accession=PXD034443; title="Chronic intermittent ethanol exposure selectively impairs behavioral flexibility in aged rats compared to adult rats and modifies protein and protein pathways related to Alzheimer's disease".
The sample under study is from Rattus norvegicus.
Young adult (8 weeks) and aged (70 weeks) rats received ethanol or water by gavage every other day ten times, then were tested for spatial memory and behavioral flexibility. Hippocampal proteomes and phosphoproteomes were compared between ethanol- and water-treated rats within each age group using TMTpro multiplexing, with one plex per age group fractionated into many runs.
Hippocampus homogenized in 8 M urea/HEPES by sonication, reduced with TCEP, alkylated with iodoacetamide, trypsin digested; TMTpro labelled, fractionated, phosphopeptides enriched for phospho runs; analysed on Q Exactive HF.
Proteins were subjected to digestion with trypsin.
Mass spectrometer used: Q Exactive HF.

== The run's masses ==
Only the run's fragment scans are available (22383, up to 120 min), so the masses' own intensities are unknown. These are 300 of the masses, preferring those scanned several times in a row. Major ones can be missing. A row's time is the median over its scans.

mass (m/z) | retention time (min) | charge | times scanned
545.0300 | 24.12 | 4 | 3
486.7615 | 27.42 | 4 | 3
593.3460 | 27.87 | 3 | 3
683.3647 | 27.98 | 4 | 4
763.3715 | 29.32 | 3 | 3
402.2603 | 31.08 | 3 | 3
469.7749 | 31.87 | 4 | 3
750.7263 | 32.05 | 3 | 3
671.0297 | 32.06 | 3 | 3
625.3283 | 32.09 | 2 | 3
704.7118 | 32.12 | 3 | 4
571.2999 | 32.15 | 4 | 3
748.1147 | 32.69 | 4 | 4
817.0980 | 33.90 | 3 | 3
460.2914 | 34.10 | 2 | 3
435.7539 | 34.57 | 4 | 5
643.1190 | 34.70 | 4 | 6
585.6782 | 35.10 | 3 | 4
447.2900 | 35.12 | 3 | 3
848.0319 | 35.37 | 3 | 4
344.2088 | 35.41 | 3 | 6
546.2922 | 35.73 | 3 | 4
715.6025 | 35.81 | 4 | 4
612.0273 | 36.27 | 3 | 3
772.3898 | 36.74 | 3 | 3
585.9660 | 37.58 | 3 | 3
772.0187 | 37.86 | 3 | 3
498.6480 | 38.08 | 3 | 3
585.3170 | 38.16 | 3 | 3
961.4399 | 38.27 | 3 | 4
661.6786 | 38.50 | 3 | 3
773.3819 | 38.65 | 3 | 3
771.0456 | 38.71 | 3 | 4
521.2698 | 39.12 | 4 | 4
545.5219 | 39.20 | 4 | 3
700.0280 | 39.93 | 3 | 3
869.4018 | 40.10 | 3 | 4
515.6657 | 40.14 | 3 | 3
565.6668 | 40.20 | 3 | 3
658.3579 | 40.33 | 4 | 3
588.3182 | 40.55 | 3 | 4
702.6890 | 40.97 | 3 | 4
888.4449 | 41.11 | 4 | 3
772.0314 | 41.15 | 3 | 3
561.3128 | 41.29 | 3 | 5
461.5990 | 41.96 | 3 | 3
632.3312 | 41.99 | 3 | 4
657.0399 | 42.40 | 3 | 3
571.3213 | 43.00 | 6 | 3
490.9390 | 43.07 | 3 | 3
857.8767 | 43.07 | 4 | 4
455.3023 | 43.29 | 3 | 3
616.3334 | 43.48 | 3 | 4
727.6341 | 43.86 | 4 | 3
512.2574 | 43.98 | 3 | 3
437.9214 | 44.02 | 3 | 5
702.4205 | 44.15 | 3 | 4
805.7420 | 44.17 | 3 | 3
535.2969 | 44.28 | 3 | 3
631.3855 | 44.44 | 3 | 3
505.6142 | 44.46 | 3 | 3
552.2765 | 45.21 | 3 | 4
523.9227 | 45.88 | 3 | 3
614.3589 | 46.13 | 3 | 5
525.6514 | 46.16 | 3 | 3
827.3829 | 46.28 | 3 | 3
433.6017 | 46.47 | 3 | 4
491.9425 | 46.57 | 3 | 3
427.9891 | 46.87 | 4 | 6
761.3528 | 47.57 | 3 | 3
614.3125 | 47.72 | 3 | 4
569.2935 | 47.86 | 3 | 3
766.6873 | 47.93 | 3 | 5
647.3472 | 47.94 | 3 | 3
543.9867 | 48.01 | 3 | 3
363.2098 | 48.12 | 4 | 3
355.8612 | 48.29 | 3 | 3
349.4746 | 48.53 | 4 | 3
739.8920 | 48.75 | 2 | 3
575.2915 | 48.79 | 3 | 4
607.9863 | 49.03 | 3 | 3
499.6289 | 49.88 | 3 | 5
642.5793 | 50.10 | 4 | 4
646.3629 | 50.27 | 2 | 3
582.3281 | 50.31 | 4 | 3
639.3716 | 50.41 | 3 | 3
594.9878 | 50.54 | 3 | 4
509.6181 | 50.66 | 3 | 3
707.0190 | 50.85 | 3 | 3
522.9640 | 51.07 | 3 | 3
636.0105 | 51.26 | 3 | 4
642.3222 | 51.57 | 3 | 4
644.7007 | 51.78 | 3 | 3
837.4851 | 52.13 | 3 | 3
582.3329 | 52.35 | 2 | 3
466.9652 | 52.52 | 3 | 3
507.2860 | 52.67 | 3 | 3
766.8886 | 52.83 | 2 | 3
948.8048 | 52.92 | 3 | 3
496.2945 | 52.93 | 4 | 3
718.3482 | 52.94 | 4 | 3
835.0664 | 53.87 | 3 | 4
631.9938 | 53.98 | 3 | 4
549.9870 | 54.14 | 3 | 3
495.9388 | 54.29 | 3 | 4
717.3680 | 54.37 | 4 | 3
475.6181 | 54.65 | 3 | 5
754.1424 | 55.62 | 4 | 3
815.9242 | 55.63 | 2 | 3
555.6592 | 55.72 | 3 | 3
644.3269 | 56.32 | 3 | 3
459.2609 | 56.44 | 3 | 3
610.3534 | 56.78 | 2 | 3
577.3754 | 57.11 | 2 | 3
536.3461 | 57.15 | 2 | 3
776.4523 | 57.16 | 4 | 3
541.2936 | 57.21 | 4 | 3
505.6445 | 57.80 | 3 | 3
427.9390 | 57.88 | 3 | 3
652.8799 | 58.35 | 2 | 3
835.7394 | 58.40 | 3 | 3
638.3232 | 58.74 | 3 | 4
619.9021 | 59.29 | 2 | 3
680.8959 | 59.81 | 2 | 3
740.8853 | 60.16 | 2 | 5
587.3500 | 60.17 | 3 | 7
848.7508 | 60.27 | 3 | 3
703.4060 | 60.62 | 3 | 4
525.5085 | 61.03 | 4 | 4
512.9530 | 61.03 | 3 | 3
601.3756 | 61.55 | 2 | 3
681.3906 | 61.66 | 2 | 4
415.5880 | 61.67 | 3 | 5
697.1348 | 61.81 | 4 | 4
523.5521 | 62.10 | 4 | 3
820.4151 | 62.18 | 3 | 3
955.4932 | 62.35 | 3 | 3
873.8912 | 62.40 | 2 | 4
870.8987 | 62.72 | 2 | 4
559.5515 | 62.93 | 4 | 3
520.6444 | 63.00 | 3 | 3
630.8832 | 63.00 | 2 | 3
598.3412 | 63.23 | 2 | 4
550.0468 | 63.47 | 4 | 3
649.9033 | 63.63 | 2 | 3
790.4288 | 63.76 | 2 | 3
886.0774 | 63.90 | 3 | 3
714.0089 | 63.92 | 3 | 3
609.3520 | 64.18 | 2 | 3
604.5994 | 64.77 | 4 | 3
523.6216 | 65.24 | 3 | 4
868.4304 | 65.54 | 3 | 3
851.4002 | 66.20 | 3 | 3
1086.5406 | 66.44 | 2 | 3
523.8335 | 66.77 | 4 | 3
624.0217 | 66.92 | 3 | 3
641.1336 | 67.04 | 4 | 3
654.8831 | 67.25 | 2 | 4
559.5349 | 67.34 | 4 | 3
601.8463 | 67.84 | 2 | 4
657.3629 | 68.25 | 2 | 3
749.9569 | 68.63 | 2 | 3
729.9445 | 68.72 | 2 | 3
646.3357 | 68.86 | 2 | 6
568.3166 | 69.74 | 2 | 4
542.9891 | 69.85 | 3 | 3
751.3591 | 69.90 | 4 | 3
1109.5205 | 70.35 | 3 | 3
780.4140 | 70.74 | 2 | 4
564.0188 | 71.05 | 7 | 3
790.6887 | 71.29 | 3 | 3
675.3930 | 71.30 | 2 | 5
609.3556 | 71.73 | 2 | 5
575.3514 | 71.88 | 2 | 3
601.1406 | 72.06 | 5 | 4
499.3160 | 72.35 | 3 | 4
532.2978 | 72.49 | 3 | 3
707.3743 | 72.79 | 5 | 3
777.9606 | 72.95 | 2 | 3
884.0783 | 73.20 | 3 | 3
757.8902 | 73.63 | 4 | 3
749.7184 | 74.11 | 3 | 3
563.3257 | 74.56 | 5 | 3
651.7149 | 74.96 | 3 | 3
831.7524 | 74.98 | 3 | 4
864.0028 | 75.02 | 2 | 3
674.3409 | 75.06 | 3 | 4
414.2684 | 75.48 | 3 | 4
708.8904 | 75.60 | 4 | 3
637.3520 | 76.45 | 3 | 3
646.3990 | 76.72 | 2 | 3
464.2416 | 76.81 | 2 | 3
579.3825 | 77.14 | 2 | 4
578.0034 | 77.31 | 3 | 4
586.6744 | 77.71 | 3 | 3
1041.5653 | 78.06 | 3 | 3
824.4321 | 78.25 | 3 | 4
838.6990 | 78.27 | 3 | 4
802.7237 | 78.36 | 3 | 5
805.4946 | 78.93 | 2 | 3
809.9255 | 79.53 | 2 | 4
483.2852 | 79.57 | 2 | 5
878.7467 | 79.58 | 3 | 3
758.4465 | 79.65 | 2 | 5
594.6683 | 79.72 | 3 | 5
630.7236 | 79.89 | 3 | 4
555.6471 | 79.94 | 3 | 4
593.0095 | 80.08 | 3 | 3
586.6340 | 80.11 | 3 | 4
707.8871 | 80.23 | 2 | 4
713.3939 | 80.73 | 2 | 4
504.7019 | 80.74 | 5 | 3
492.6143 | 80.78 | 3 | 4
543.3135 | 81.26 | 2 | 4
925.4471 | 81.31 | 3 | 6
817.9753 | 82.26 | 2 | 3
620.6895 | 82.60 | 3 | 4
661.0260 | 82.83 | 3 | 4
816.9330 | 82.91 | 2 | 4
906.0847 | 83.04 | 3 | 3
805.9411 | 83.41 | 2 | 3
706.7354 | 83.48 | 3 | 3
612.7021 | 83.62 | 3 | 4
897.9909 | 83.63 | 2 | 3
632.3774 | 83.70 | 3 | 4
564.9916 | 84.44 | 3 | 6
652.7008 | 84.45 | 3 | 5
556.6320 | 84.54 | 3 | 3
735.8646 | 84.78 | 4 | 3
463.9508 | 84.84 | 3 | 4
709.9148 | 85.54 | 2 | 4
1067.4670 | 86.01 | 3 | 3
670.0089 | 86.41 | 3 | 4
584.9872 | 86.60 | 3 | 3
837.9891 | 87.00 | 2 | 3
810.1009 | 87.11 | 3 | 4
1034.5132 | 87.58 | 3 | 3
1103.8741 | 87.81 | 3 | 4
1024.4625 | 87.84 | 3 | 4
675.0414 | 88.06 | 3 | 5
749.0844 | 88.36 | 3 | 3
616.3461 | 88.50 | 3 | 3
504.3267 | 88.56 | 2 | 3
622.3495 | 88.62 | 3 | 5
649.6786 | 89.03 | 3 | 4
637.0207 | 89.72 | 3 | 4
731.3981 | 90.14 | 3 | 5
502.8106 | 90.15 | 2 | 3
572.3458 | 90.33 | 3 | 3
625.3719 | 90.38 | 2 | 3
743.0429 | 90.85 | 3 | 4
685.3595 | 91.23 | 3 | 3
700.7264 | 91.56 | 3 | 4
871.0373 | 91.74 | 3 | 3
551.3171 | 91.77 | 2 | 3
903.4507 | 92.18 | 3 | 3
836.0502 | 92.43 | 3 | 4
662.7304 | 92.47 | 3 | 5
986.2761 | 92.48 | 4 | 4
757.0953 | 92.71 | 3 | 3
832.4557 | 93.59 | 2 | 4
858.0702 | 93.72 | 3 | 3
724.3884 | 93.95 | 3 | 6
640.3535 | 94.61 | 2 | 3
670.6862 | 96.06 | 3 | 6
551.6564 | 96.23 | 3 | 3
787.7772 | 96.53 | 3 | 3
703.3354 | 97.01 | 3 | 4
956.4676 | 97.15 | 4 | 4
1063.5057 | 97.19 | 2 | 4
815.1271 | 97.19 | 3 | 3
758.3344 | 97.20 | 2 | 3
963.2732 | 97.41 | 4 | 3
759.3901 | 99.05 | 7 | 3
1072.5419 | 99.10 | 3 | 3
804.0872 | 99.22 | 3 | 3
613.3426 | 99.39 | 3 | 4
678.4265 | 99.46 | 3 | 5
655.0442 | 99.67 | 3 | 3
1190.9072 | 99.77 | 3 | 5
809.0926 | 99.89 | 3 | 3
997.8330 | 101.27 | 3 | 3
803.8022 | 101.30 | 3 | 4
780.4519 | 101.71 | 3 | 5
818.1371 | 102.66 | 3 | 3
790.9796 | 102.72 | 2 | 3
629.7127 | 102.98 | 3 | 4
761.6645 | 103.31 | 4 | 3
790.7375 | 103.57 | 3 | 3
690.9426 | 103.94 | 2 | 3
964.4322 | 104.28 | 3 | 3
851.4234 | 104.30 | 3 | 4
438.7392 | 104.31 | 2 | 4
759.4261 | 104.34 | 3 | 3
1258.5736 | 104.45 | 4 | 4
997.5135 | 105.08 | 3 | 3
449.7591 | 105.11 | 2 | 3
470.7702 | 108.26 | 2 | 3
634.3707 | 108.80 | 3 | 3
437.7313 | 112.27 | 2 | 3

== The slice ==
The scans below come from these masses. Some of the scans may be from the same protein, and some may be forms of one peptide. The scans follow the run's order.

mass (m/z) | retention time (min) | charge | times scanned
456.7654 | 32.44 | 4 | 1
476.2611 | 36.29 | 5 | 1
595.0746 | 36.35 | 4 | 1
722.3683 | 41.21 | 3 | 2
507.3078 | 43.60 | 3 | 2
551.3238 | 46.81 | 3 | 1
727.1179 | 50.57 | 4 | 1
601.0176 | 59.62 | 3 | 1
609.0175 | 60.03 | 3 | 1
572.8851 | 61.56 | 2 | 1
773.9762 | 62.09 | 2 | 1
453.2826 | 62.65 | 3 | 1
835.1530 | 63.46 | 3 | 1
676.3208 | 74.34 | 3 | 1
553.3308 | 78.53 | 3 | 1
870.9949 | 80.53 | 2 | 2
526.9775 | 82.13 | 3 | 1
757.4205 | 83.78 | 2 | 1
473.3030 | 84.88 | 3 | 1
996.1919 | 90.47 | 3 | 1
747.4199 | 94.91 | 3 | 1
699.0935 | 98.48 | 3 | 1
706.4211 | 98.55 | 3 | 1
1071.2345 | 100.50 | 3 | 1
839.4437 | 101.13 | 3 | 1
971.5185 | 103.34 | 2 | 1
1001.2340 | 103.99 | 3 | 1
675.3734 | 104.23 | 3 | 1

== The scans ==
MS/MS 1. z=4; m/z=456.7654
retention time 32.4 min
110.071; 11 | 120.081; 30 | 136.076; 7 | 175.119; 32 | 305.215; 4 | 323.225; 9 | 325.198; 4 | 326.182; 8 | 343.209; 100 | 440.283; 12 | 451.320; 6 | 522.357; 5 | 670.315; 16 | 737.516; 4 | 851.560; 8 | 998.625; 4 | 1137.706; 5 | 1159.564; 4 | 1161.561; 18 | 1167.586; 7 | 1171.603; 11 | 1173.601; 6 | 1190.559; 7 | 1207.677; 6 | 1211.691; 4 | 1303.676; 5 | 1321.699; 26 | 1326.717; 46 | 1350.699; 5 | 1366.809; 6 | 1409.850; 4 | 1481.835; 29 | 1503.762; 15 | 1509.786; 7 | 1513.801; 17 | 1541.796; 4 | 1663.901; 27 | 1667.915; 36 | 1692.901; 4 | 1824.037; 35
Likeliest peptide: [TMTpro]-K[TMTpro]NFRPDDPAR (very high, 99%)
From: Dynamin-1 (Dnm1, P21575)
Peak identities: imm(F) = 120.081, y1 = 175.119, whole tag = 305.215, y3-H2O = 325.198, y3-NH3 = 326.182, y3 = 343.209, y6 = 670.315, b1 = 737.516, b2 = 851.560, b3 = 998.625, b4-NH3 = 1137.706, b6 = 1366.809, b7 = 1481.835, precursor = 1824.037

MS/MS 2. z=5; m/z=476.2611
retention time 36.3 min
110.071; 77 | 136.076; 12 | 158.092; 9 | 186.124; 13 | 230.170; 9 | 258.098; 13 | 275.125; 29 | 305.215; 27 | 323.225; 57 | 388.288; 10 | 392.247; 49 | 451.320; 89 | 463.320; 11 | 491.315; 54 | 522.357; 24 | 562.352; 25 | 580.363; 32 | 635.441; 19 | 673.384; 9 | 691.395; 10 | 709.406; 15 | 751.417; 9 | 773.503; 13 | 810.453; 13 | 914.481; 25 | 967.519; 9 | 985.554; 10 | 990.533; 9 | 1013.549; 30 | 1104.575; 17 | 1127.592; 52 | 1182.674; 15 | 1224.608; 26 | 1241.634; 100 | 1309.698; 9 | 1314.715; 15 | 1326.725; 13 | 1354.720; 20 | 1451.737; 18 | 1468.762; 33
Likeliest peptide: [TMTpro]-HHATYVNNLNVTEEK[TMTpro] (very high, 99%)
From: Superoxide dismutase [Mn], mitochondrial (Sod2, P07895)
Peak identities: imm(H) = 110.071, imm(Y) = 136.076, whole tag = 305.215, y1 = 451.320, y2-H2O = 562.352, y2 = 580.363, y3-H2O = 691.395, y3 = 709.406, b4 = 751.417, y4 = 810.453, b5 = 914.481, a6 = 985.554, b6 = 1013.549, b7 = 1127.592, b8-NH3 = 1224.608, b8 = 1241.634, a9 = 1326.725, b9 = 1354.720, b10-NH3 = 1451.737, b10 = 1468.762

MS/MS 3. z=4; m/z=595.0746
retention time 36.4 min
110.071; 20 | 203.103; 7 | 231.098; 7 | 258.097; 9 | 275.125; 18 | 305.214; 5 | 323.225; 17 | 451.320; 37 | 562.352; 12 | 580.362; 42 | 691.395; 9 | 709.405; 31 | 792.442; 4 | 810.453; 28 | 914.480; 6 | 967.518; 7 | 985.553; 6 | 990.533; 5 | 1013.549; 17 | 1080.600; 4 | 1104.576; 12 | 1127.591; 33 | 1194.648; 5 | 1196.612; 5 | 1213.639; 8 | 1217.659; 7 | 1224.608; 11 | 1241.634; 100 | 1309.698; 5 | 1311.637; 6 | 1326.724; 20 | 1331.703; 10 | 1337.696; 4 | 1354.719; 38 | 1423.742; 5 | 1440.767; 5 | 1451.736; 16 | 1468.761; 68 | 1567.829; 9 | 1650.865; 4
The same neutral mass as scan 2, at another charge and at about the same time. The peaks in common include scan 2's b7, b8, b9, b10, y1, y2, y3 and y4.
Likeliest peptide: [TMTpro]-HHATYVNNLNVTEEK[TMTpro] (very high, 99%)
From: Superoxide dismutase [Mn], mitochondrial (Sod2, P07895)
Peak identities: imm(H) = 110.071, internal TE-CO = 203.103, internal TE = 231.098, whole tag = 305.214, y1 = 451.320, y2-H2O = 562.352, y2 = 580.362, y3-H2O = 691.395, y3 = 709.405, y4-H2O = 792.442, y4 = 810.453, b5 = 914.480, a6 = 985.553, b6 = 1013.549, b7 = 1127.591, a8 = 1213.639, b8-NH3 = 1224.608, b8 = 1241.634, a9 = 1326.724, b9-NH3 = 1337.696, b9 = 1354.719, a10 = 1440.767, b10-NH3 = 1451.736, b10 = 1468.761, b11 = 1567.829, b12-H2O = 1650.865

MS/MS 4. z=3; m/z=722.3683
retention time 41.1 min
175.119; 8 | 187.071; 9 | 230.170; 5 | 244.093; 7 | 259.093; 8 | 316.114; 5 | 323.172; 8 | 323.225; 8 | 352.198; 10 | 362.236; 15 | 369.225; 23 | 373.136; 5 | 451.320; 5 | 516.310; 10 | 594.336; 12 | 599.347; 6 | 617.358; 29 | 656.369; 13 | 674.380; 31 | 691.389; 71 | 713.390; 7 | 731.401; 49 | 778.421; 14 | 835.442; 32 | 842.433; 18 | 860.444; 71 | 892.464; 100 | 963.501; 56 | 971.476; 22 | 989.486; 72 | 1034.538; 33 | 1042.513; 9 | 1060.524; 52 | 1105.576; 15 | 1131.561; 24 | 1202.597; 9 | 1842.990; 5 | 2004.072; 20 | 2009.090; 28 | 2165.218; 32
Likeliest peptide: [TMTpro]-GPGTGGEEAAAAGGSPPQPPR (very high, 99%)
From: Insulin receptor substrate 2 (Irs2, F1MAL5)
Peak identities: y1 = 175.119, internal GE = 187.071, internal GGE = 244.093, internal EE = 259.093, internal GEE = 316.114, internal PPQ = 323.172, y3-NH3 = 352.198, b1 = 362.236, y3 = 369.225, internal GGEE = 373.136, b3 = 516.310, y5 = 594.336, b4-H2O = 599.347, b4 = 617.358, b5-H2O = 656.369, b5 = 674.380, y6 = 691.389, b6-H2O = 713.390, b6 = 731.401, y7 = 778.421, y8 = 835.442, b7-H2O = 842.433, b7 = 860.444, y9 = 892.464, y10 = 963.501, b8-H2O = 971.476, b8 = 989.486, y11 = 1034.538, b9-H2O = 1042.513, b9 = 1060.524, y12 = 1105.576, b10 = 1131.561, b11 = 1202.597

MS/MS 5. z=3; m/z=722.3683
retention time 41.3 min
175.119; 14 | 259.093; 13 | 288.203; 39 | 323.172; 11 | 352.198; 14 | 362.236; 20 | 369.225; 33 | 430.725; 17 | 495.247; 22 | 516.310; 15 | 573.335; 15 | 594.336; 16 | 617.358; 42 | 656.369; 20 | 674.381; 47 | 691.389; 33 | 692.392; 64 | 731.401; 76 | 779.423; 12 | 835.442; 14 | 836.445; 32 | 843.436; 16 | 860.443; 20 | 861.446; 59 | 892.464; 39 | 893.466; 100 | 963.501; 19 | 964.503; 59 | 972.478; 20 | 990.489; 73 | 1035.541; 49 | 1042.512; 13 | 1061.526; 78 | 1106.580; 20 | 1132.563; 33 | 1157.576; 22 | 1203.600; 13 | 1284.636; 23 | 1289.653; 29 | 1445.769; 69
The same precursor as scan 4 and at about the same time. The peaks in common include that scan's b7, y1, y3, y5, y6, y8, y9 and y10.
Likeliest peptide: [TMTpro]-GPGTGGEEAAAAGGSPPQPPR (very high, 99%)
From: Insulin receptor substrate 2 (Irs2, F1MAL5)
Peak identities: y1 = 175.119, internal PPQ = 323.172, y3-NH3 = 352.198, b1 = 362.236, y3 = 369.225, b3 = 516.310, y5 = 594.336, b4 = 617.358, b5-H2O = 656.369, b5 = 674.381, y6 = 691.389, b6 = 731.401, y8 = 835.442, b7 = 860.443, y9 = 892.464, y10 = 963.501, b9-H2O = 1042.512

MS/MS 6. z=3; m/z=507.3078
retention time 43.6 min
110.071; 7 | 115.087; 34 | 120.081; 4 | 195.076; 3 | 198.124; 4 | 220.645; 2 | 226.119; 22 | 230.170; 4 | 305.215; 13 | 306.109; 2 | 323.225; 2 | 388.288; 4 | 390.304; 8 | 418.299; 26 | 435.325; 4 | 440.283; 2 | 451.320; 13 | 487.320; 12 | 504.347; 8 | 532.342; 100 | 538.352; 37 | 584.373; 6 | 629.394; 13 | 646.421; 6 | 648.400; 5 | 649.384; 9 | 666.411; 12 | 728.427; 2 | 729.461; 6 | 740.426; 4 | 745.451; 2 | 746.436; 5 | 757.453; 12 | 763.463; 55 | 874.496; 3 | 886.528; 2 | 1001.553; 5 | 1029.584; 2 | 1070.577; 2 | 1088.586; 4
Likeliest peptide: [TMTpro]-LNPQPQSK[TMTpro] (very high, 99%)
From: Mast/stem cell growth factor receptor (Kit, Q63116)
Peak identities: internal PQ-CO = 198.124, internal PQ = 226.119, whole tag = 305.215, a1 = 390.304, b1 = 418.299, y1 = 451.320, a2 = 504.347, b2 = 532.342, y2 = 538.352, b3 = 629.394, y3-H2O = 648.400, y3-NH3 = 649.384, y3 = 666.411, a4 = 729.461, b4-NH3 = 740.426, y4-H2O = 745.451, y4-NH3 = 746.436, b4 = 757.453, y4 = 763.463, y5-NH3 = 874.496

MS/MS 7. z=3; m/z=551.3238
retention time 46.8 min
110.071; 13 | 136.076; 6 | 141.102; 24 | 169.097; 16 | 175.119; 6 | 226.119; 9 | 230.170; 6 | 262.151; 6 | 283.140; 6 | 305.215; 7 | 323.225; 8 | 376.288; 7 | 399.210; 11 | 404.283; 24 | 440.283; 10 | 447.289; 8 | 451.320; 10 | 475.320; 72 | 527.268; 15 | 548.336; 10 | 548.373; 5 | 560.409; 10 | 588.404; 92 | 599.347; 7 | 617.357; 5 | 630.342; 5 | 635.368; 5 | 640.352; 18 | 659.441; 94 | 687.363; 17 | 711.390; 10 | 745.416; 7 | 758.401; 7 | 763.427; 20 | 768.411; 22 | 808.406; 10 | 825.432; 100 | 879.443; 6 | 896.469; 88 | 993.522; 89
Likeliest peptide: [TMTpro]-VALAPAGGALQHSR (very high, 99%)
From: Insulin receptor substrate 2 (Irs2, F1MAL5)
Peak identities: imm(H) = 110.071, internal AP-CO = 141.102, internal AP = 169.097, y1 = 175.119, internal PAG = 226.119, y2 = 262.151, internal PAGG = 283.140, whole tag = 305.215, a1 = 376.288, y3 = 399.210, b1 = 404.283, b2 = 475.320, y4 = 527.268, a3 = 560.409, b3 = 588.404, y5 = 640.352, b4 = 659.441, y6 = 711.390, y7 = 768.411, y8-NH3 = 808.406, y8 = 825.432, y9-NH3 = 879.443, y9 = 896.469, y10 = 993.522

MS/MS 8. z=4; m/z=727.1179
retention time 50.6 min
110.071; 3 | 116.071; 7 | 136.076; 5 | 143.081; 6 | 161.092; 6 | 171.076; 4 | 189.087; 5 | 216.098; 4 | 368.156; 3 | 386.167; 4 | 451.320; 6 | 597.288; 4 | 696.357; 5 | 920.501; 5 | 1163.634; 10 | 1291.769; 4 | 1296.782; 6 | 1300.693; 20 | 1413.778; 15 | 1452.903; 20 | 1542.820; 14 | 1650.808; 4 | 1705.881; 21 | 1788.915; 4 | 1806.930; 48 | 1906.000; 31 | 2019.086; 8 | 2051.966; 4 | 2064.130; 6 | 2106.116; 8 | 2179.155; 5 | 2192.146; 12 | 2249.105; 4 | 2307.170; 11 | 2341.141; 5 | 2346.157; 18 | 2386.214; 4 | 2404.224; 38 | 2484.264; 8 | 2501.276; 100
Likeliest peptide: STGGTPPDSSLVTYELHSRPEQDK[TMTpro] (very high, 99%)
From: Dynactin subunit 2 (Dctn2, Q6AYH5)
Peak identities: imm(H) = 110.071, imm(Y) = 136.076, a2 = 161.092, b2-H2O = 171.076, b2 = 189.087, internal TGG = 216.098, b5-H2O = 386.167, y1 = 451.320, internal PPDSSL = 597.288, y5 = 920.501, y7 = 1163.634, y8 = 1300.693, y9 = 1413.778, y10 = 1542.820, y11 = 1705.881, y12-H2O = 1788.915, y12 = 1806.930, y13 = 1906.000, y14 = 2019.086, y15 = 2106.116, y19-H2O = 2484.264

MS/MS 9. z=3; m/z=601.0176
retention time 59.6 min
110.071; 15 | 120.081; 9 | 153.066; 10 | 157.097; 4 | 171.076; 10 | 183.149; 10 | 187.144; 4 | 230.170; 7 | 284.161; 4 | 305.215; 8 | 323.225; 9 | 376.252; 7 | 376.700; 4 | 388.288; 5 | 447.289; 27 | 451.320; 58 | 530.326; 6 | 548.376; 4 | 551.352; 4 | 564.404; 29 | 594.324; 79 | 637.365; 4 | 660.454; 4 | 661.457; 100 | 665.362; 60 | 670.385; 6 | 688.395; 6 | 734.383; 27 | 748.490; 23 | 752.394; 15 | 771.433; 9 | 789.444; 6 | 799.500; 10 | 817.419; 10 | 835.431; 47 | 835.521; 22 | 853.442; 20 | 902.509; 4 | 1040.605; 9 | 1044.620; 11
Likeliest peptide: [TMTpro]-AAM[Oxidation]ASTLSSPLK[TMTpro] (very high, 99%)
From: Ankyrin-3 (Ank3, O70511)
Peak identities: whole tag = 305.215, b1 = 376.252, b2 = 447.289, y1 = 451.320, b3-CH4SO = 530.326, y2 = 564.404, b3 = 594.324, a4 = 637.365, y3 = 661.457, b4 = 665.362, b5-CH4SO = 688.395, b5-H2O = 734.383, y4 = 748.490, b5 = 752.394, b6-CH4SO = 789.444, b6-H2O = 835.431, y5 = 835.521, b6 = 853.442

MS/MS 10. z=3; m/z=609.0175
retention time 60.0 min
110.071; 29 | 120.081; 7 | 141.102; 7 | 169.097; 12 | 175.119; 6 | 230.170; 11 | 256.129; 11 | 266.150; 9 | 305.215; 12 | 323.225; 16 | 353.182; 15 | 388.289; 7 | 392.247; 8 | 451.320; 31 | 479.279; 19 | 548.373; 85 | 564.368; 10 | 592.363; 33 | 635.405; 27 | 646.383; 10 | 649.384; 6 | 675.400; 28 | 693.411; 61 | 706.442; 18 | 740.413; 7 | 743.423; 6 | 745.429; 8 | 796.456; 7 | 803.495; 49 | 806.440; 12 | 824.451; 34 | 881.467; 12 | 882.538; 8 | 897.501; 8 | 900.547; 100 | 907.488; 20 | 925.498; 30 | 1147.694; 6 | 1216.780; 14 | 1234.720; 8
Likeliest peptide: [TMTpro]-SSITMTPPASPK[TMTpro] (very high, 99%)
From: Ankyrin-3 (Ank3, O70511)
Peak identities: internal PA-CO = 141.102, internal PA = 169.097, internal PAS = 256.129, internal PPA = 266.150, whole tag = 305.215, internal PPAS = 353.182, b1 = 392.247, y1 = 451.320, b2 = 479.279, y2 = 548.373, a3 = 564.368, b3 = 592.363, y3 = 635.405, b4-H2O = 675.400, b4 = 693.411, y4 = 706.442, a5 = 796.456, y5 = 803.495, b5-H2O = 806.440, b5 = 824.451, y6-H2O = 882.538, a6 = 897.501, y6 = 900.547, b6-H2O = 907.488, b6 = 925.498

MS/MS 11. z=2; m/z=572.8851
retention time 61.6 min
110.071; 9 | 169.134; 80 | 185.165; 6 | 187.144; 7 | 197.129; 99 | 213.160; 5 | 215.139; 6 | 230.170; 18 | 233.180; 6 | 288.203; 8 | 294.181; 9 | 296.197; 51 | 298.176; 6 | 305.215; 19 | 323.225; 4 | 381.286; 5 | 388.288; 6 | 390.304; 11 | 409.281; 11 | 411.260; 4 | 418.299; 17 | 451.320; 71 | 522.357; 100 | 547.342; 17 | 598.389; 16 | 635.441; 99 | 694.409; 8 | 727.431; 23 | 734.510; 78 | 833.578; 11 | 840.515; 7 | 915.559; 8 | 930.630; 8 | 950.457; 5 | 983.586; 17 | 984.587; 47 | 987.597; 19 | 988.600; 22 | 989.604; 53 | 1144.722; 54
Likeliest peptide: LTPVVLAK[TMTpro] (very high, 99%)
From: Dynactin subunit 2 (Dctn2, Q6AYH5)
Peak identities: internal VL-CO = 185.165, a2 = 187.144, b2-H2O = 197.129, internal VL = 213.160, b2 = 215.139, b3-H2O = 294.181, internal PVV = 296.197, internal TPV = 298.176, whole tag = 305.215, internal PVVL = 409.281, b4 = 411.260, y1 = 451.320, y2 = 522.357, y3 = 635.441, y4 = 734.510, y5 = 833.578, y6 = 930.630

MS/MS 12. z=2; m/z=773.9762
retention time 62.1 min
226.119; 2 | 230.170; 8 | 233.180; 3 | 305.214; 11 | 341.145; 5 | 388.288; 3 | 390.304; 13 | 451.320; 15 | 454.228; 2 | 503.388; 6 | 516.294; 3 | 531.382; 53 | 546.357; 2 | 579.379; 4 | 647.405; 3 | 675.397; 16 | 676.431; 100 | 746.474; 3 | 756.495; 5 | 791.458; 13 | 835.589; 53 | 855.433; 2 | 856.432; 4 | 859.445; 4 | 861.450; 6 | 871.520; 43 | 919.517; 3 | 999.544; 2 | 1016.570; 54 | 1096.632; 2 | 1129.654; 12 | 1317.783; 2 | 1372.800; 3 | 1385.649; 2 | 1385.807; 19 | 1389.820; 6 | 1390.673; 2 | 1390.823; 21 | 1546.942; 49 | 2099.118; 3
Likeliest peptide: [TMTpro]-LLPQDPQK[TMTpro] (very high, 99%)
From: Maleylacetoacetate isomerase (Gstz1, P57113)
Peak identities: internal PQ = 226.119, whole tag = 305.214, internal PQD = 341.145, a1 = 390.304, y1 = 451.320, internal LPQD = 454.228, a2 = 503.388, b2 = 531.382, y2 = 579.379, y3 = 676.431, b4 = 756.495, y4 = 791.458, b5 = 871.520, y5 = 919.517, y6-NH3 = 999.544, y6 = 1016.570, b7 = 1096.632, y7 = 1129.654, precursor = 1546.942

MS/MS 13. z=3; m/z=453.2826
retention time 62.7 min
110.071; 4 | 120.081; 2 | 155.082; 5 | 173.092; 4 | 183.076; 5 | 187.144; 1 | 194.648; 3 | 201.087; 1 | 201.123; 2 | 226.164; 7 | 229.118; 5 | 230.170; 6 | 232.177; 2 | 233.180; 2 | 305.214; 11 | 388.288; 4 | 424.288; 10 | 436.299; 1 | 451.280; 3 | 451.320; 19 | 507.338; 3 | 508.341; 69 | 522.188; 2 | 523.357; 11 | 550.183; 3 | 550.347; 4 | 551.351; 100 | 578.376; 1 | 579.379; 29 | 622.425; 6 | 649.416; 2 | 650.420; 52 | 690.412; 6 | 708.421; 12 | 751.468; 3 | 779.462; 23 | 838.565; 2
Likeliest peptide: [TMTpro]-FVVEAGK[TMTpro] (very high, 99%)
From: 11-beta-hydroxysteroid dehydrogenase 1 (Hsd11b1, P16232)
Peak identities: imm(F) = 120.081, internal EA-CO = 173.092, internal EA-H2O = 183.076, internal EA = 201.087, internal VE-CO = 201.123, y1(2+) = 226.164, internal VE = 229.118, whole tag = 305.214, a1 = 424.288, y1 = 451.320, y2 = 508.341, a2 = 523.357, b2 = 551.351, y3 = 579.379, a3 = 622.425, b3 = 650.420, y4-H2O = 690.412, y4 = 708.421, a4 = 751.468, b4 = 779.462

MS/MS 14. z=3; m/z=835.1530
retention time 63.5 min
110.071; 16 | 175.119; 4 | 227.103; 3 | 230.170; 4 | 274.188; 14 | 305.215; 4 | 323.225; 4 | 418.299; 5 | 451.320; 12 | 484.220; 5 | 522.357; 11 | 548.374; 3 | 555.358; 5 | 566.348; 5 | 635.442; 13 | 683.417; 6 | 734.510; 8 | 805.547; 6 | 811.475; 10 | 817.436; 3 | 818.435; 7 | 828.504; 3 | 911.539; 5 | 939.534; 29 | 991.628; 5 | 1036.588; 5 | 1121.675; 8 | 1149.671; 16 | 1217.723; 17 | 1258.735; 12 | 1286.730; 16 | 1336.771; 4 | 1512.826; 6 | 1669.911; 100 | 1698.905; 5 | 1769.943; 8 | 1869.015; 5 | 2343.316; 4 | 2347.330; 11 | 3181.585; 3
Likeliest peptide: [TMTpro]-LHQQQPLHPEWAVLAK[TMTpro] (very high, 99%)
From: Methylmalonyl-CoA mutase, mitochondrial (Mmut, D3ZKG1)
Peak identities: imm(H) = 110.071, internal PE = 227.103, whole tag = 305.215, b1 = 418.299, y1 = 451.320, internal PEWA = 484.220, y2 = 522.357, b2 = 555.358, y3 = 635.442, b3 = 683.417, y4 = 734.510, y5 = 805.547, b4 = 811.475, a5 = 911.539, b5 = 939.534, y6 = 991.628, b6 = 1036.588, a7 = 1121.675, b7 = 1149.671, y8 = 1217.723, a8 = 1258.735, b8 = 1286.730, y9-H2O = 1336.771, b10 = 1512.826, b11 = 1698.905, b12 = 1769.943, b13 = 1869.015

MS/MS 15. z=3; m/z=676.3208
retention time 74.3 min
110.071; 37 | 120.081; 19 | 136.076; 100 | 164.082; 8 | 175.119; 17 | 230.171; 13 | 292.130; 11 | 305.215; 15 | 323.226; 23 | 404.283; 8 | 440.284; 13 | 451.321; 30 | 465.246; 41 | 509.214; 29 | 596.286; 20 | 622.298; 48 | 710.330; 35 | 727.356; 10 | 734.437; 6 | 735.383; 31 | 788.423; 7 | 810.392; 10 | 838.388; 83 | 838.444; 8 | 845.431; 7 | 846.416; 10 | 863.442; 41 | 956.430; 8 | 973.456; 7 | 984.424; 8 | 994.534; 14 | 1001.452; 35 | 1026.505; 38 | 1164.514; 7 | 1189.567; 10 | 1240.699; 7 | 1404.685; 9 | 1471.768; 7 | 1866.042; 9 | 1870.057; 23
Likeliest peptide: [TMTpro]-C[Carbamidomethyl]MNQYYQILSSC[Carbamidomethyl]R (very high, 99%)
From: Carnitine O-acetyltransferase (Crat, Q704S8)
Peak identities: imm(Y) = 136.076, y1 = 175.119, internal QY = 292.130, whole tag = 305.215, b1 = 465.246, y4 = 509.214, b2 = 596.286, y5 = 622.298, b3 = 710.330, y6 = 735.383, a4 = 810.392, b4 = 838.388, y7-H2O = 845.431, y7-NH3 = 846.416, y7 = 863.442, a5 = 973.456, b5-NH3 = 984.424, b5 = 1001.452, y8 = 1026.505, b6 = 1164.514, y9 = 1189.567

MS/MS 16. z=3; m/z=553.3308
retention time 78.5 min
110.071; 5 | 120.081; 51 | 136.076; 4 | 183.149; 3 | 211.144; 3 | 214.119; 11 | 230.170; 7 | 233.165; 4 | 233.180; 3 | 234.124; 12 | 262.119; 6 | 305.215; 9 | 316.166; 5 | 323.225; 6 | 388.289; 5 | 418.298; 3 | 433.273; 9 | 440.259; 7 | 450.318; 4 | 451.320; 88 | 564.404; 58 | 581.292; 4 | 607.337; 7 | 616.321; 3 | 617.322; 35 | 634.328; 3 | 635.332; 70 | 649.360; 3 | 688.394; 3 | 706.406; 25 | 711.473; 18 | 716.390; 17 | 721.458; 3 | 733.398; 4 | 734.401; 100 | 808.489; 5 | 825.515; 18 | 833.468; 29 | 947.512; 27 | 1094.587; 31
Likeliest peptide: [TMTpro]-QDSVVNFLK[TMTpro] (very high, 99%)
From: Carnitine O-acetyltransferase (Crat, Q704S8)
Peak identities: imm(F) = 120.081, internal VN = 214.119, internal NF-CO = 234.124, internal NF = 262.119, whole tag = 305.215, b1 = 433.273, y1 = 451.320, y2 = 564.404, a3 = 607.337, b3-H2O = 617.322, b3 = 635.332, a4 = 706.406, y3 = 711.473, b4-H2O = 716.390, b4 = 734.401, y4-NH3 = 808.489, y4 = 825.515, b5 = 833.468, b6 = 947.512, b7 = 1094.587

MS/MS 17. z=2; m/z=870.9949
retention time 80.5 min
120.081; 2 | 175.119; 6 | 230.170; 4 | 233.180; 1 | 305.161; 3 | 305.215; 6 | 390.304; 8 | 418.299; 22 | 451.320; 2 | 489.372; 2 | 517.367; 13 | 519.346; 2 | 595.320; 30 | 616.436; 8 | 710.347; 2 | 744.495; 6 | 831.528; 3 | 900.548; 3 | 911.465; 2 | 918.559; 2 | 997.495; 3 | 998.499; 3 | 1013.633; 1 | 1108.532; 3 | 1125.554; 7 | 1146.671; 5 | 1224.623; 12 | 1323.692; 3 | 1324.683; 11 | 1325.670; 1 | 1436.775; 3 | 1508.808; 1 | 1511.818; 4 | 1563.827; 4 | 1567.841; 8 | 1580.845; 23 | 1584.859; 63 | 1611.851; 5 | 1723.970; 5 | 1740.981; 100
Likeliest peptide: [TMTpro]-LVVQSSIDSSVFR (very high, 99%)
From: Mast/stem cell growth factor receptor (Kit, Q63116)
Peak identities: imm(F) = 120.081, y1 = 175.119, y2-NH3 = 305.161, whole tag = 305.215, a1 = 390.304, b1 = 418.299, a2 = 489.372, b2 = 517.367, y5 = 595.320, b3 = 616.436, y6 = 710.347, b4 = 744.495, b5 = 831.528, b6-H2O = 900.548, b6 = 918.559, y9 = 997.495, y9 M+1 = 998.499, b7-H2O = 1013.633, y10-NH3 = 1108.532, y10 = 1125.554, b8 = 1146.671, y11 = 1224.623, y12 = 1323.692, precursor = 1740.981

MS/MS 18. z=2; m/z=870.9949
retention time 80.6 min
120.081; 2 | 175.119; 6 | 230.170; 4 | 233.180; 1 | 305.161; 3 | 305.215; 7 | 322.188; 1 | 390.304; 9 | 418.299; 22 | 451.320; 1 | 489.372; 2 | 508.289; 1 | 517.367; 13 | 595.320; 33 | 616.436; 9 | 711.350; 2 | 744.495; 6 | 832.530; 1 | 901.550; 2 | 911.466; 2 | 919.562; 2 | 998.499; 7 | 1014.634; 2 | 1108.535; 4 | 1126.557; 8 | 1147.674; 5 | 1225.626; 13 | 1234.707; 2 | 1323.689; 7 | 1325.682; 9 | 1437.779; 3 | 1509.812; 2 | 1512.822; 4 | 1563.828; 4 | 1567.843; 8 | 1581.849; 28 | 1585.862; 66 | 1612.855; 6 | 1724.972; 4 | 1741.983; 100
The same precursor as scan 17 and at about the same time. The peaks in common include scan 17's b1, b2, b3, b4, y1, y5 and y12.
Likeliest peptide: [TMTpro]-LVVQSSIDSSVFR (very high, 99%)
From: Mast/stem cell growth factor receptor (Kit, Q63116)
Peak identities: imm(F) = 120.081, y1 = 175.119, y2-NH3 = 305.161, whole tag = 305.215, y2 = 322.188, a1 = 390.304, b1 = 418.299, a2 = 489.372, y4 = 508.289, b2 = 517.367, y5 = 595.320, b3 = 616.436, b4 = 744.495, y10-NH3 = 1108.535, y12 = 1323.689

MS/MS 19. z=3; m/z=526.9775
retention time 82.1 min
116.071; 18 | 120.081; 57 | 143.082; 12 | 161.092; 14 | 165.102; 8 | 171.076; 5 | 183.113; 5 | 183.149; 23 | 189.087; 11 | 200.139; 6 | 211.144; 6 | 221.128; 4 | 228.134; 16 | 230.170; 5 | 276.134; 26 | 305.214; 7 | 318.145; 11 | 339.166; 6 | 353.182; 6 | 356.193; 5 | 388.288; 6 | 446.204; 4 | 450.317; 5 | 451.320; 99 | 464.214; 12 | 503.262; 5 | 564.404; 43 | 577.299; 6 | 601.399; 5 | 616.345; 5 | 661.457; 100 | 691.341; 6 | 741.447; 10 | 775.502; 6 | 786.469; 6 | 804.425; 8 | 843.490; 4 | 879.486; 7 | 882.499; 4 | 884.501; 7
Likeliest peptide: STFQINLNPLK[TMTpro] (very high, 99%)
From: Synaptophysin-like protein, isoform CRA_b (Sypl, A6HB72)
Peak identities: imm(F) = 120.081, a2 = 161.092, b2-H2O = 171.076, internal PL-CO = 183.149, b2 = 189.087, internal IN-CO = 200.139, internal PL = 211.144, internal IN = 228.134, internal FQ = 276.134, whole tag = 305.214, b3-H2O = 318.145, internal QIN = 356.193, b4-H2O = 446.204, y1 = 451.320, b4 = 464.214, internal FQIN = 503.262, y2 = 564.404, b5 = 577.299, y3 = 661.457, b6 = 691.341, y4 = 775.502, b7 = 804.425

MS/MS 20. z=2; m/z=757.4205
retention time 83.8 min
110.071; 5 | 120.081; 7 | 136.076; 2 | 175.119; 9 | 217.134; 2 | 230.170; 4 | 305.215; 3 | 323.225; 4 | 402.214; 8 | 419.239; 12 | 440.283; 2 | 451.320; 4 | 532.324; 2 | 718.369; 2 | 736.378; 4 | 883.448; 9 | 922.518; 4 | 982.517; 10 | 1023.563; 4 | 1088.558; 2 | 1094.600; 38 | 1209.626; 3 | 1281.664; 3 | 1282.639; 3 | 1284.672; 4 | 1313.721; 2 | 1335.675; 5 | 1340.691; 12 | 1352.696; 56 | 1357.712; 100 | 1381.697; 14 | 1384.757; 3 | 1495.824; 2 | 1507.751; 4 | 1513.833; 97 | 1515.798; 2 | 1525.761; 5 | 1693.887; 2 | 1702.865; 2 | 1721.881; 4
Likeliest peptide: [TMTpro]-DATGSFVLPFR (very high, 99%)
From: Guanine nucleotide exchange factor C9orf72 homolog (C9orf72, Q66HC3)
Peak identities: imm(F) = 120.081, y1 = 175.119, whole tag = 305.215, y3-NH3 = 402.214, y3 = 419.239, y4 = 532.324, b5-H2O = 718.369, b5 = 736.378, b6 = 883.448, y8 = 922.518, b7 = 982.517, y9 = 1023.563, y10 = 1094.600, precursor = 1513.833

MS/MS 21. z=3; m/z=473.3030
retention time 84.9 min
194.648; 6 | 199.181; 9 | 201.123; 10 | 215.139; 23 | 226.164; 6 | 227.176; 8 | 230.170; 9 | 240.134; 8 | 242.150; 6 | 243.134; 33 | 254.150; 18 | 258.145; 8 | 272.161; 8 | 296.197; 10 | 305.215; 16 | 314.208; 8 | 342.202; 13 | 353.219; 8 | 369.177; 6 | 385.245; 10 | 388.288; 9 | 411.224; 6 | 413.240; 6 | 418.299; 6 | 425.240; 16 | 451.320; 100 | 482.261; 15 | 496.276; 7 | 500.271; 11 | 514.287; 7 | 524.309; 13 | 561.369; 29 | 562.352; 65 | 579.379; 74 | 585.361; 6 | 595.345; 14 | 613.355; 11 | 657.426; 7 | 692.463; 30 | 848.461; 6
Likeliest peptide: LEVASLLLQK[TMTpro] (very high, 99%)
From: Ankyrin-3 (Ank3, O70511)
Peak identities: internal LL-CO = 199.181, internal SL = 201.123, a2 = 215.139, y1(2+) = 226.164, internal LL = 227.176, internal VAS-H2O = 240.134, internal LQ = 242.150, b2 = 243.134, internal ASL-H2O = 254.150, internal VAS = 258.145, internal ASL = 272.161, whole tag = 305.215, a3 = 314.208, b3 = 342.202, a4 = 385.245, b4 = 413.240, y1 = 451.320, b5-H2O = 482.261, b5 = 500.271, y2-H2O = 561.369, y2-NH3 = 562.352, y2 = 579.379, a6 = 585.361, b6-H2O = 595.345, b6 = 613.355, y3 = 692.463

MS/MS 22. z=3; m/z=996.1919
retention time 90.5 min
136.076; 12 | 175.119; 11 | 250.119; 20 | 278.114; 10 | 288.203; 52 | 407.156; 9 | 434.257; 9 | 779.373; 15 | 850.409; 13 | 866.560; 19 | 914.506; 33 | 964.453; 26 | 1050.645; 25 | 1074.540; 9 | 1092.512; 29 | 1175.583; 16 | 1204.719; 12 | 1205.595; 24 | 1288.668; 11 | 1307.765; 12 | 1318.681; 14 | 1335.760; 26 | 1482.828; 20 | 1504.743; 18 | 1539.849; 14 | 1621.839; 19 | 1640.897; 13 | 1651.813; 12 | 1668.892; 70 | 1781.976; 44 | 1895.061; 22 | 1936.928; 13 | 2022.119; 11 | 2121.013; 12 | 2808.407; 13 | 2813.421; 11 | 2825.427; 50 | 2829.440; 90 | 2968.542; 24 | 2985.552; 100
Likeliest peptide: [TMTpro]-EK[TMTpro]PSPGMFGELLQNASTMGDLR (very high, 99%)
From: Ubiquitin carboxyl-terminal hydrolase 54 (Usp54, Q6IE24)
Peak identities: y1 = 175.119, y2 = 288.203, b1 = 434.257, y7 = 779.373, y8 = 850.409, b2 = 866.560, y9 = 964.453, b4 = 1050.645, y10 = 1092.512, b6 = 1204.719, y11 = 1205.595, a7 = 1307.765, y12 = 1318.681, b7 = 1335.760, b8 = 1482.828, y14 = 1504.743, b9 = 1539.849, a10 = 1640.897, y15 = 1651.813, b10 = 1668.892, b11 = 1781.976, b12 = 1895.061, y18 = 1936.928, y20 = 2121.013

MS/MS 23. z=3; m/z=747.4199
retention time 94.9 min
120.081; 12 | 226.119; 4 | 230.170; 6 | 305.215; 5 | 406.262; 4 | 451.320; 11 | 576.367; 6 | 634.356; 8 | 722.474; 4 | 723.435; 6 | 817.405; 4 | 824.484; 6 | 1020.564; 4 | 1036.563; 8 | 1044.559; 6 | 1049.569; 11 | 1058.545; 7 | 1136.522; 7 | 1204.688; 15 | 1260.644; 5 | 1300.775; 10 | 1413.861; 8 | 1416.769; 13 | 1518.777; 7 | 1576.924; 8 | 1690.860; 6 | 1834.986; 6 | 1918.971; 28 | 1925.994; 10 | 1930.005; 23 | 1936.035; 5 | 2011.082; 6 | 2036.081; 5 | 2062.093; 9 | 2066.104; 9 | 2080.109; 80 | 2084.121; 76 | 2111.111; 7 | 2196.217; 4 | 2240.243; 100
Likeliest peptide: unknown

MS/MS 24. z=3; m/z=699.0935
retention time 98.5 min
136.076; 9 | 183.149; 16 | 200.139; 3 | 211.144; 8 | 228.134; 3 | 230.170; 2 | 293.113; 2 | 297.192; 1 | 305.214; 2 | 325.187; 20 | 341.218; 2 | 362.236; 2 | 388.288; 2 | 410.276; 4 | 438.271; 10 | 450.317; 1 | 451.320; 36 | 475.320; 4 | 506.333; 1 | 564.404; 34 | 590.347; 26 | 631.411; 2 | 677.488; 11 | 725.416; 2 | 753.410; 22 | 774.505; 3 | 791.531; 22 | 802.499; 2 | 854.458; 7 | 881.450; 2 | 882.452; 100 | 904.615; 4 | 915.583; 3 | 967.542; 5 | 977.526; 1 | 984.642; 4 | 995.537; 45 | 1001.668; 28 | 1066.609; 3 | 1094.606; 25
Likeliest peptide: [TMTpro]-GIDYEIVPINLIK[TMTpro] (very high, 99%)
From: Maleylacetoacetate isomerase (Gstz1, P57113)
Peak identities: imm(Y) = 136.076, internal PI-CO = 183.149, internal IN-CO = 200.139, internal PI = 211.144, internal IN = 228.134, internal YE = 293.113, whole tag = 305.214, internal PIN = 325.187, internal INL = 341.218, b1 = 362.236, internal PINL = 438.271, y1 = 451.320, b2 = 475.320, y2 = 564.404, b3 = 590.347, y3 = 677.488, a4 = 725.416, b4 = 753.410, y4-NH3 = 774.505, y4 = 791.531, a5 = 854.458, b5 = 882.452, y5 = 904.615, a6 = 967.542, b6-H2O = 977.526, y6-NH3 = 984.642, b6 = 995.537, y6 = 1001.668, a7 = 1066.609, b7 = 1094.606

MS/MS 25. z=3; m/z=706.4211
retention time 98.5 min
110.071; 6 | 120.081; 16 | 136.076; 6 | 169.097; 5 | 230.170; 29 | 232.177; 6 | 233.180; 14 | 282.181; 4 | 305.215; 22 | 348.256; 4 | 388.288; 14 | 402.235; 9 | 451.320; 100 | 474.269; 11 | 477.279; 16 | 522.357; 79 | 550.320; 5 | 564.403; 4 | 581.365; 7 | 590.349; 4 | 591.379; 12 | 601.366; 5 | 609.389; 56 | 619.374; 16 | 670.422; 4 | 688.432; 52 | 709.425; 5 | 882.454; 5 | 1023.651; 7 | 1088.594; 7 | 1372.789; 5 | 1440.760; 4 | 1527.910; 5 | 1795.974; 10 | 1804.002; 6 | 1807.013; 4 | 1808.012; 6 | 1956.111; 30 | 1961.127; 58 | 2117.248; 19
Likeliest peptide: no reliable match

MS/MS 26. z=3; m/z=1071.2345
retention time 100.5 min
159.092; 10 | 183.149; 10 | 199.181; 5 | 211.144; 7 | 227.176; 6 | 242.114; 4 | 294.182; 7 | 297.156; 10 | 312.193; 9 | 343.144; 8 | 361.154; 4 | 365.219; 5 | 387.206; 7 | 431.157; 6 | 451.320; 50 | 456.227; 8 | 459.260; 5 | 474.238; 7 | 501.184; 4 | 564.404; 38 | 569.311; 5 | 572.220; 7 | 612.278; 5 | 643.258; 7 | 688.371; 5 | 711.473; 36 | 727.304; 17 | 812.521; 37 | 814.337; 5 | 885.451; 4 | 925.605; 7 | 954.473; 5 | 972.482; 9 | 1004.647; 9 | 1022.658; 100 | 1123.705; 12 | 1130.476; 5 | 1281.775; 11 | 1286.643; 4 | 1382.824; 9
Likeliest peptide: LLC[Carbamidomethyl]SITGGTSPAQWEDITGTTPLTFIK[TMTpro] (very high, 99%)
From: Ankyrin-3 (Ank3, O70511)
Peak identities: imm(W) = 159.092, internal PL-CO = 183.149, a2 = 199.181, internal PL = 211.144, b2 = 227.176, internal TPL-H2O = 294.182, internal PAQ = 297.156, internal TPL = 312.193, internal LC[Carbamidomethyl]S-H2O = 343.144, internal LC[Carbamidomethyl]S = 361.154, b3 = 387.206, internal WED = 431.157, y1 = 451.320, b4-H2O = 456.227, internal PLTF = 459.260, b4 = 474.238, y2 = 564.404, b5-H2O = 569.311, internal PAQWE = 612.278, b6 = 688.371, y3 = 711.473, internal PAQWED = 727.304, y4 = 812.521, b9-H2O = 885.451, y5 = 925.605, b10-H2O = 972.482, y6-H2O = 1004.647, y6 = 1022.658, y7 = 1123.705, y9 = 1281.775, b13 = 1286.643, y10 = 1382.824

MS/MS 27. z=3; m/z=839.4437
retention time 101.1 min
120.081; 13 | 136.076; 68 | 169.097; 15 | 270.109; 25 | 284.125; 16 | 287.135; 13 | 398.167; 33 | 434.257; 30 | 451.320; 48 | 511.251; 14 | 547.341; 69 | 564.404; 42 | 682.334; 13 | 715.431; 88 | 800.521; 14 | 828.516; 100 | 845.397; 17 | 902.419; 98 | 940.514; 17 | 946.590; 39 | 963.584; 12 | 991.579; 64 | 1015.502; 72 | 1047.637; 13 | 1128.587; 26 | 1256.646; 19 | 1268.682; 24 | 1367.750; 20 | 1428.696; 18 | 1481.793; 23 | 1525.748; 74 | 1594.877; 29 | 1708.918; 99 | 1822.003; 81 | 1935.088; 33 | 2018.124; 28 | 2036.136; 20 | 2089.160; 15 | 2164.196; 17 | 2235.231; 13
Likeliest peptide: [TMTpro]-EIPALYPGDQLLGYC[Carbamidomethyl]SLFR (very high, 99%)
From: von Willebrand factor A domain containing 5B2 (Vwa5b2, D4A7U5)
Peak identities: imm(F) = 120.081, imm(Y) = 136.076, internal PA = 169.097, internal PGD = 270.109, internal PGDQ = 398.167, b1 = 434.257, internal PGDQL = 511.251, b2 = 547.341, y5 = 682.334, b4 = 715.431, a5 = 800.521, b5 = 828.516, y6 = 845.397, y7 = 902.419, a6 = 963.584, b6 = 991.579, y8 = 1015.502, y9 = 1128.587, y10 = 1256.646, y12 = 1428.696, y13 = 1525.748

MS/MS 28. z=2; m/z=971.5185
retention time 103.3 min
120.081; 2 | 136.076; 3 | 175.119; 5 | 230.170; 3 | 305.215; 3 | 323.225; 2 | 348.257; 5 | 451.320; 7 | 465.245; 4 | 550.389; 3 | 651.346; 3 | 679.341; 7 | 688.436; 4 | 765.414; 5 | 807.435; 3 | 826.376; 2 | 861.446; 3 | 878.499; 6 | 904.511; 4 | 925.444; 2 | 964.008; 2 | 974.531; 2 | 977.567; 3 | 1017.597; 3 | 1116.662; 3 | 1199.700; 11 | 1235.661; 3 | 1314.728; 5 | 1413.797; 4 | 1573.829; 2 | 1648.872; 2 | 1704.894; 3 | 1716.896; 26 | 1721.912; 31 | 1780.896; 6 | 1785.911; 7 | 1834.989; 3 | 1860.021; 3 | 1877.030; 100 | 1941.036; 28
Likeliest peptide: [TMTpro]-C[Carbamidomethyl]VDM[Oxidation]VISELISTVR (high, 90%)
From: a variant or close relative of Dynamin-1 (Dnm1, P21575)
Peak identities: y1 = 175.119, whole tag = 305.215, b1 = 465.245, a3 = 651.346, b3 = 679.341, y6 = 688.436, b4 = 826.376, b5-CH4SO = 861.446, y8 = 904.511, b5 = 925.444, b6-CH4SO = 974.531, y9 = 1017.597, y10 = 1116.662, y11-CH4SO = 1199.700, y12-CH4SO = 1314.728, y13-CH4SO = 1413.797

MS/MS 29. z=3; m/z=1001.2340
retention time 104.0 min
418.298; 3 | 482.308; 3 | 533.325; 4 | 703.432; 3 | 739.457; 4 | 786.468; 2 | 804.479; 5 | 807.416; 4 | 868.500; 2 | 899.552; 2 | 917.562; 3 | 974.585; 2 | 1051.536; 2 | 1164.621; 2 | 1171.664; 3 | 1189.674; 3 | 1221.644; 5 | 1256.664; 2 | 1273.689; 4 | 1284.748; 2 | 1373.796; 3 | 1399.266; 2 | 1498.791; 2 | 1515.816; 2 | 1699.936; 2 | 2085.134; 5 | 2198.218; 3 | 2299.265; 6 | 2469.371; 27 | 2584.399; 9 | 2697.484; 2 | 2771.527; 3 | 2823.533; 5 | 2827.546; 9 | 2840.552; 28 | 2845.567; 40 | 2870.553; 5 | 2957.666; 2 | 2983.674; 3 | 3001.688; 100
Likeliest peptide: [TMTpro]-IDGITIGQSLAILEYLEETRPIPR (very high, 99%)
From: Maleylacetoacetate isomerase (Gstz1, P57113)
Peak identities: b1 = 418.298, y4 = 482.308, b2 = 533.325, b4 = 703.432, y6 = 739.457, b5-H2O = 786.468, b5 = 804.479, y7 = 868.500, b6-H2O = 899.552, b6 = 917.562, b7 = 974.585, b9-H2O = 1171.664, b9 = 1189.674, y10-NH3 = 1256.664, y10 = 1273.689, b10-H2O = 1284.748, b11 = 1373.796, y12-NH3 = 1498.791, y12 = 1515.816, y14 = 1699.936, y18 = 2085.134, y19 = 2198.218, y20 = 2299.265, y22 = 2469.371, y23 = 2584.399, precursor = 3001.688
Looks chimeric with: [TMTpro]-TGQTDPFLGMMMGLGGGMDFDSK[TMTpro] (3+, m/z 1001.15): b5 = 807.416, b7 = 1051.536, b8 = 1164.621, b9 = 1221.644

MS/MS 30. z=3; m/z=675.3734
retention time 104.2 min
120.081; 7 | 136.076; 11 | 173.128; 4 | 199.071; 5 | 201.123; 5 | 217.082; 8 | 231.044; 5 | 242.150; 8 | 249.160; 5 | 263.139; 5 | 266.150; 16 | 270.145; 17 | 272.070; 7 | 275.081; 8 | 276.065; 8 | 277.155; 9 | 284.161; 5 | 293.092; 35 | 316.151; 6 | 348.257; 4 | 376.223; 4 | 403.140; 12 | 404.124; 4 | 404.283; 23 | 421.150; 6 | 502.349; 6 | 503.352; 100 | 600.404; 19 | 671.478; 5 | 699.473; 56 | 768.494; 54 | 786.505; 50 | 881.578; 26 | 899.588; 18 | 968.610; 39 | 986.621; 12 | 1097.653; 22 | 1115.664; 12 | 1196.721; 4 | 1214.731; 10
Likeliest peptide: [TMTpro]-VVPVSLSEVYLLQC[Carbamidomethyl]N (very high, 99%)
From: Protein TANC2 (Tanc2, F1LTE0)
Peak identities: imm(Y) = 136.076, internal SL-CO = 173.128, internal SE-H2O = 199.071, internal SL = 201.123, internal SE = 217.082, internal LQ = 242.150, internal YL-CO = 249.160, internal VY = 263.139, internal PVS-H2O = 266.150, y2-H2O = 275.081, y2-NH3 = 276.065, internal YL = 277.155, internal PVS = 284.161, y2 = 293.092, internal SEV = 316.151, internal VYL = 376.223, y3-H2O = 403.140, y3-NH3 = 404.124, b1 = 404.283, y3 = 421.150, b2 = 503.352, b3 = 600.404, a4 = 671.478, b4 = 699.473, b5-H2O = 768.494, b5 = 786.505, b6-H2O = 881.578, b6 = 899.588, b7-H2O = 968.610, b7 = 986.621, b8-H2O = 1097.653, b8 = 1115.664, b9-H2O = 1196.721, b9 = 1214.731

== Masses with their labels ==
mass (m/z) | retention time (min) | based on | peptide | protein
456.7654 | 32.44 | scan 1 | [TMTpro]-K[TMTpro]NFRPDDPAR | Dnm1
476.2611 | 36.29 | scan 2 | [TMTpro]-HHATYVNNLNVTEEK[TMTpro] | Sod2
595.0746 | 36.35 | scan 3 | [TMTpro]-HHATYVNNLNVTEEK[TMTpro] | Sod2
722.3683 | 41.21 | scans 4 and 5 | [TMTpro]-GPGTGGEEAAAAGGSPPQPPR | Irs2
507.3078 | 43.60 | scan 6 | [TMTpro]-LNPQPQSK[TMTpro] | Kit
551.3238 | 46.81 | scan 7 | [TMTpro]-VALAPAGGALQHSR | Irs2
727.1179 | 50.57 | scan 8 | STGGTPPDSSLVTYELHSRPEQDK[TMTpro] | Dctn2
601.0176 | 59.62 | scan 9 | [TMTpro]-AAM[Oxidation]ASTLSSPLK[TMTpro] | Ank3
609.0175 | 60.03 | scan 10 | [TMTpro]-SSITMTPPASPK[TMTpro] | Ank3
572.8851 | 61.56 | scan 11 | LTPVVLAK[TMTpro] | Dctn2
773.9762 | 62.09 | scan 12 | [TMTpro]-LLPQDPQK[TMTpro] | Gstz1
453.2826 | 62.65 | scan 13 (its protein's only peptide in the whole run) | [TMTpro]-FVVEAGK[TMTpro] | Hsd11b1 (rests on one peptide)
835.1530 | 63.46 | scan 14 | [TMTpro]-LHQQQPLHPEWAVLAK[TMTpro] | Mmut
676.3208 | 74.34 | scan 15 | [TMTpro]-C[Carbamidomethyl]MNQYYQILSSC[Carbamidomethyl]R | Crat
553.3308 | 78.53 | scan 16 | [TMTpro]-QDSVVNFLK[TMTpro] | Crat
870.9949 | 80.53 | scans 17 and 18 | [TMTpro]-LVVQSSIDSSVFR | Kit
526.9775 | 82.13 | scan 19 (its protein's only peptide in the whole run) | STFQINLNPLK[TMTpro] | Sypl (rests on one peptide)
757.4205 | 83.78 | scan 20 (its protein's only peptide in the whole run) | [TMTpro]-DATGSFVLPFR | C9orf72 (rests on one peptide)
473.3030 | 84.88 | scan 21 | LEVASLLLQK[TMTpro] | Ank3
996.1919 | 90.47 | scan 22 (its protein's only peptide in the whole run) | [TMTpro]-EK[TMTpro]PSPGMFGELLQNASTMGDLR | Usp54 (rests on one peptide)
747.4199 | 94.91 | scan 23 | unassigned | -
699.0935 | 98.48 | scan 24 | [TMTpro]-GIDYEIVPINLIK[TMTpro] | Gstz1
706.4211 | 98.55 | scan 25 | unassigned | -
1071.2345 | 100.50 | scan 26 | LLC[Carbamidomethyl]SITGGTSPAQWEDITGTTPLTFIK[TMTpro] | Ank3
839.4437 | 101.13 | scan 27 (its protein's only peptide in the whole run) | [TMTpro]-EIPALYPGDQLLGYC[Carbamidomethyl]SLFR | Vwa5b2 (rests on one peptide)
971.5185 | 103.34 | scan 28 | [TMTpro]-C[Carbamidomethyl]VDM[Oxidation]VISELISTVR | a variant or close relative of Dnm1
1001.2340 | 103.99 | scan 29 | [TMTpro]-IDGITIGQSLAILEYLEETRPIPR | Gstz1
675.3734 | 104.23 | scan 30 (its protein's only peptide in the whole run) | [TMTpro]-VVPVSLSEVYLLQC[Carbamidomethyl]N | Tanc2 (rests on one peptide)

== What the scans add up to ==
- Scans 1 and 28: 2 peptides of Dynamin-1 (Dnm1, P21575) or of its close relatives.
- Scans 4, 5 and 7: 2 peptides of Insulin receptor substrate 2 (Irs2, F1MAL5). These scans cover residues 53-73 and 414-427 of its 1327 residues.
- Scans 6, 17 and 18: 2 peptides of Mast/stem cell growth factor receptor (Kit, Q63116). These scans cover residues 249-256 and 474-486 of its 978 residues.
- Scans 8 and 11: 2 peptides of Dynactin subunit 2 (Dctn2, Q6AYH5). These scans cover residues 133-140 and 195-218 of its 402 residues.
- Scans 9, 10, 21 and 26: 4 peptides of Ankyrin-3 (Ank3, O70511). These scans cover residues 586-595, 1252-1278, 1636-1647 and 1693-1704 of its 2622 residues.
- Scans 12, 24 and 29: 3 peptides of Maleylacetoacetate isomerase (Gstz1, P57113). These scans cover residues 28-40 and 64-95 of its 216 residues.
- Scans 15 and 16: 2 peptides of Carnitine O-acetyltransferase (Crat, Q704S8). These scans cover residues 169-181 and 187-195 of its 626 residues.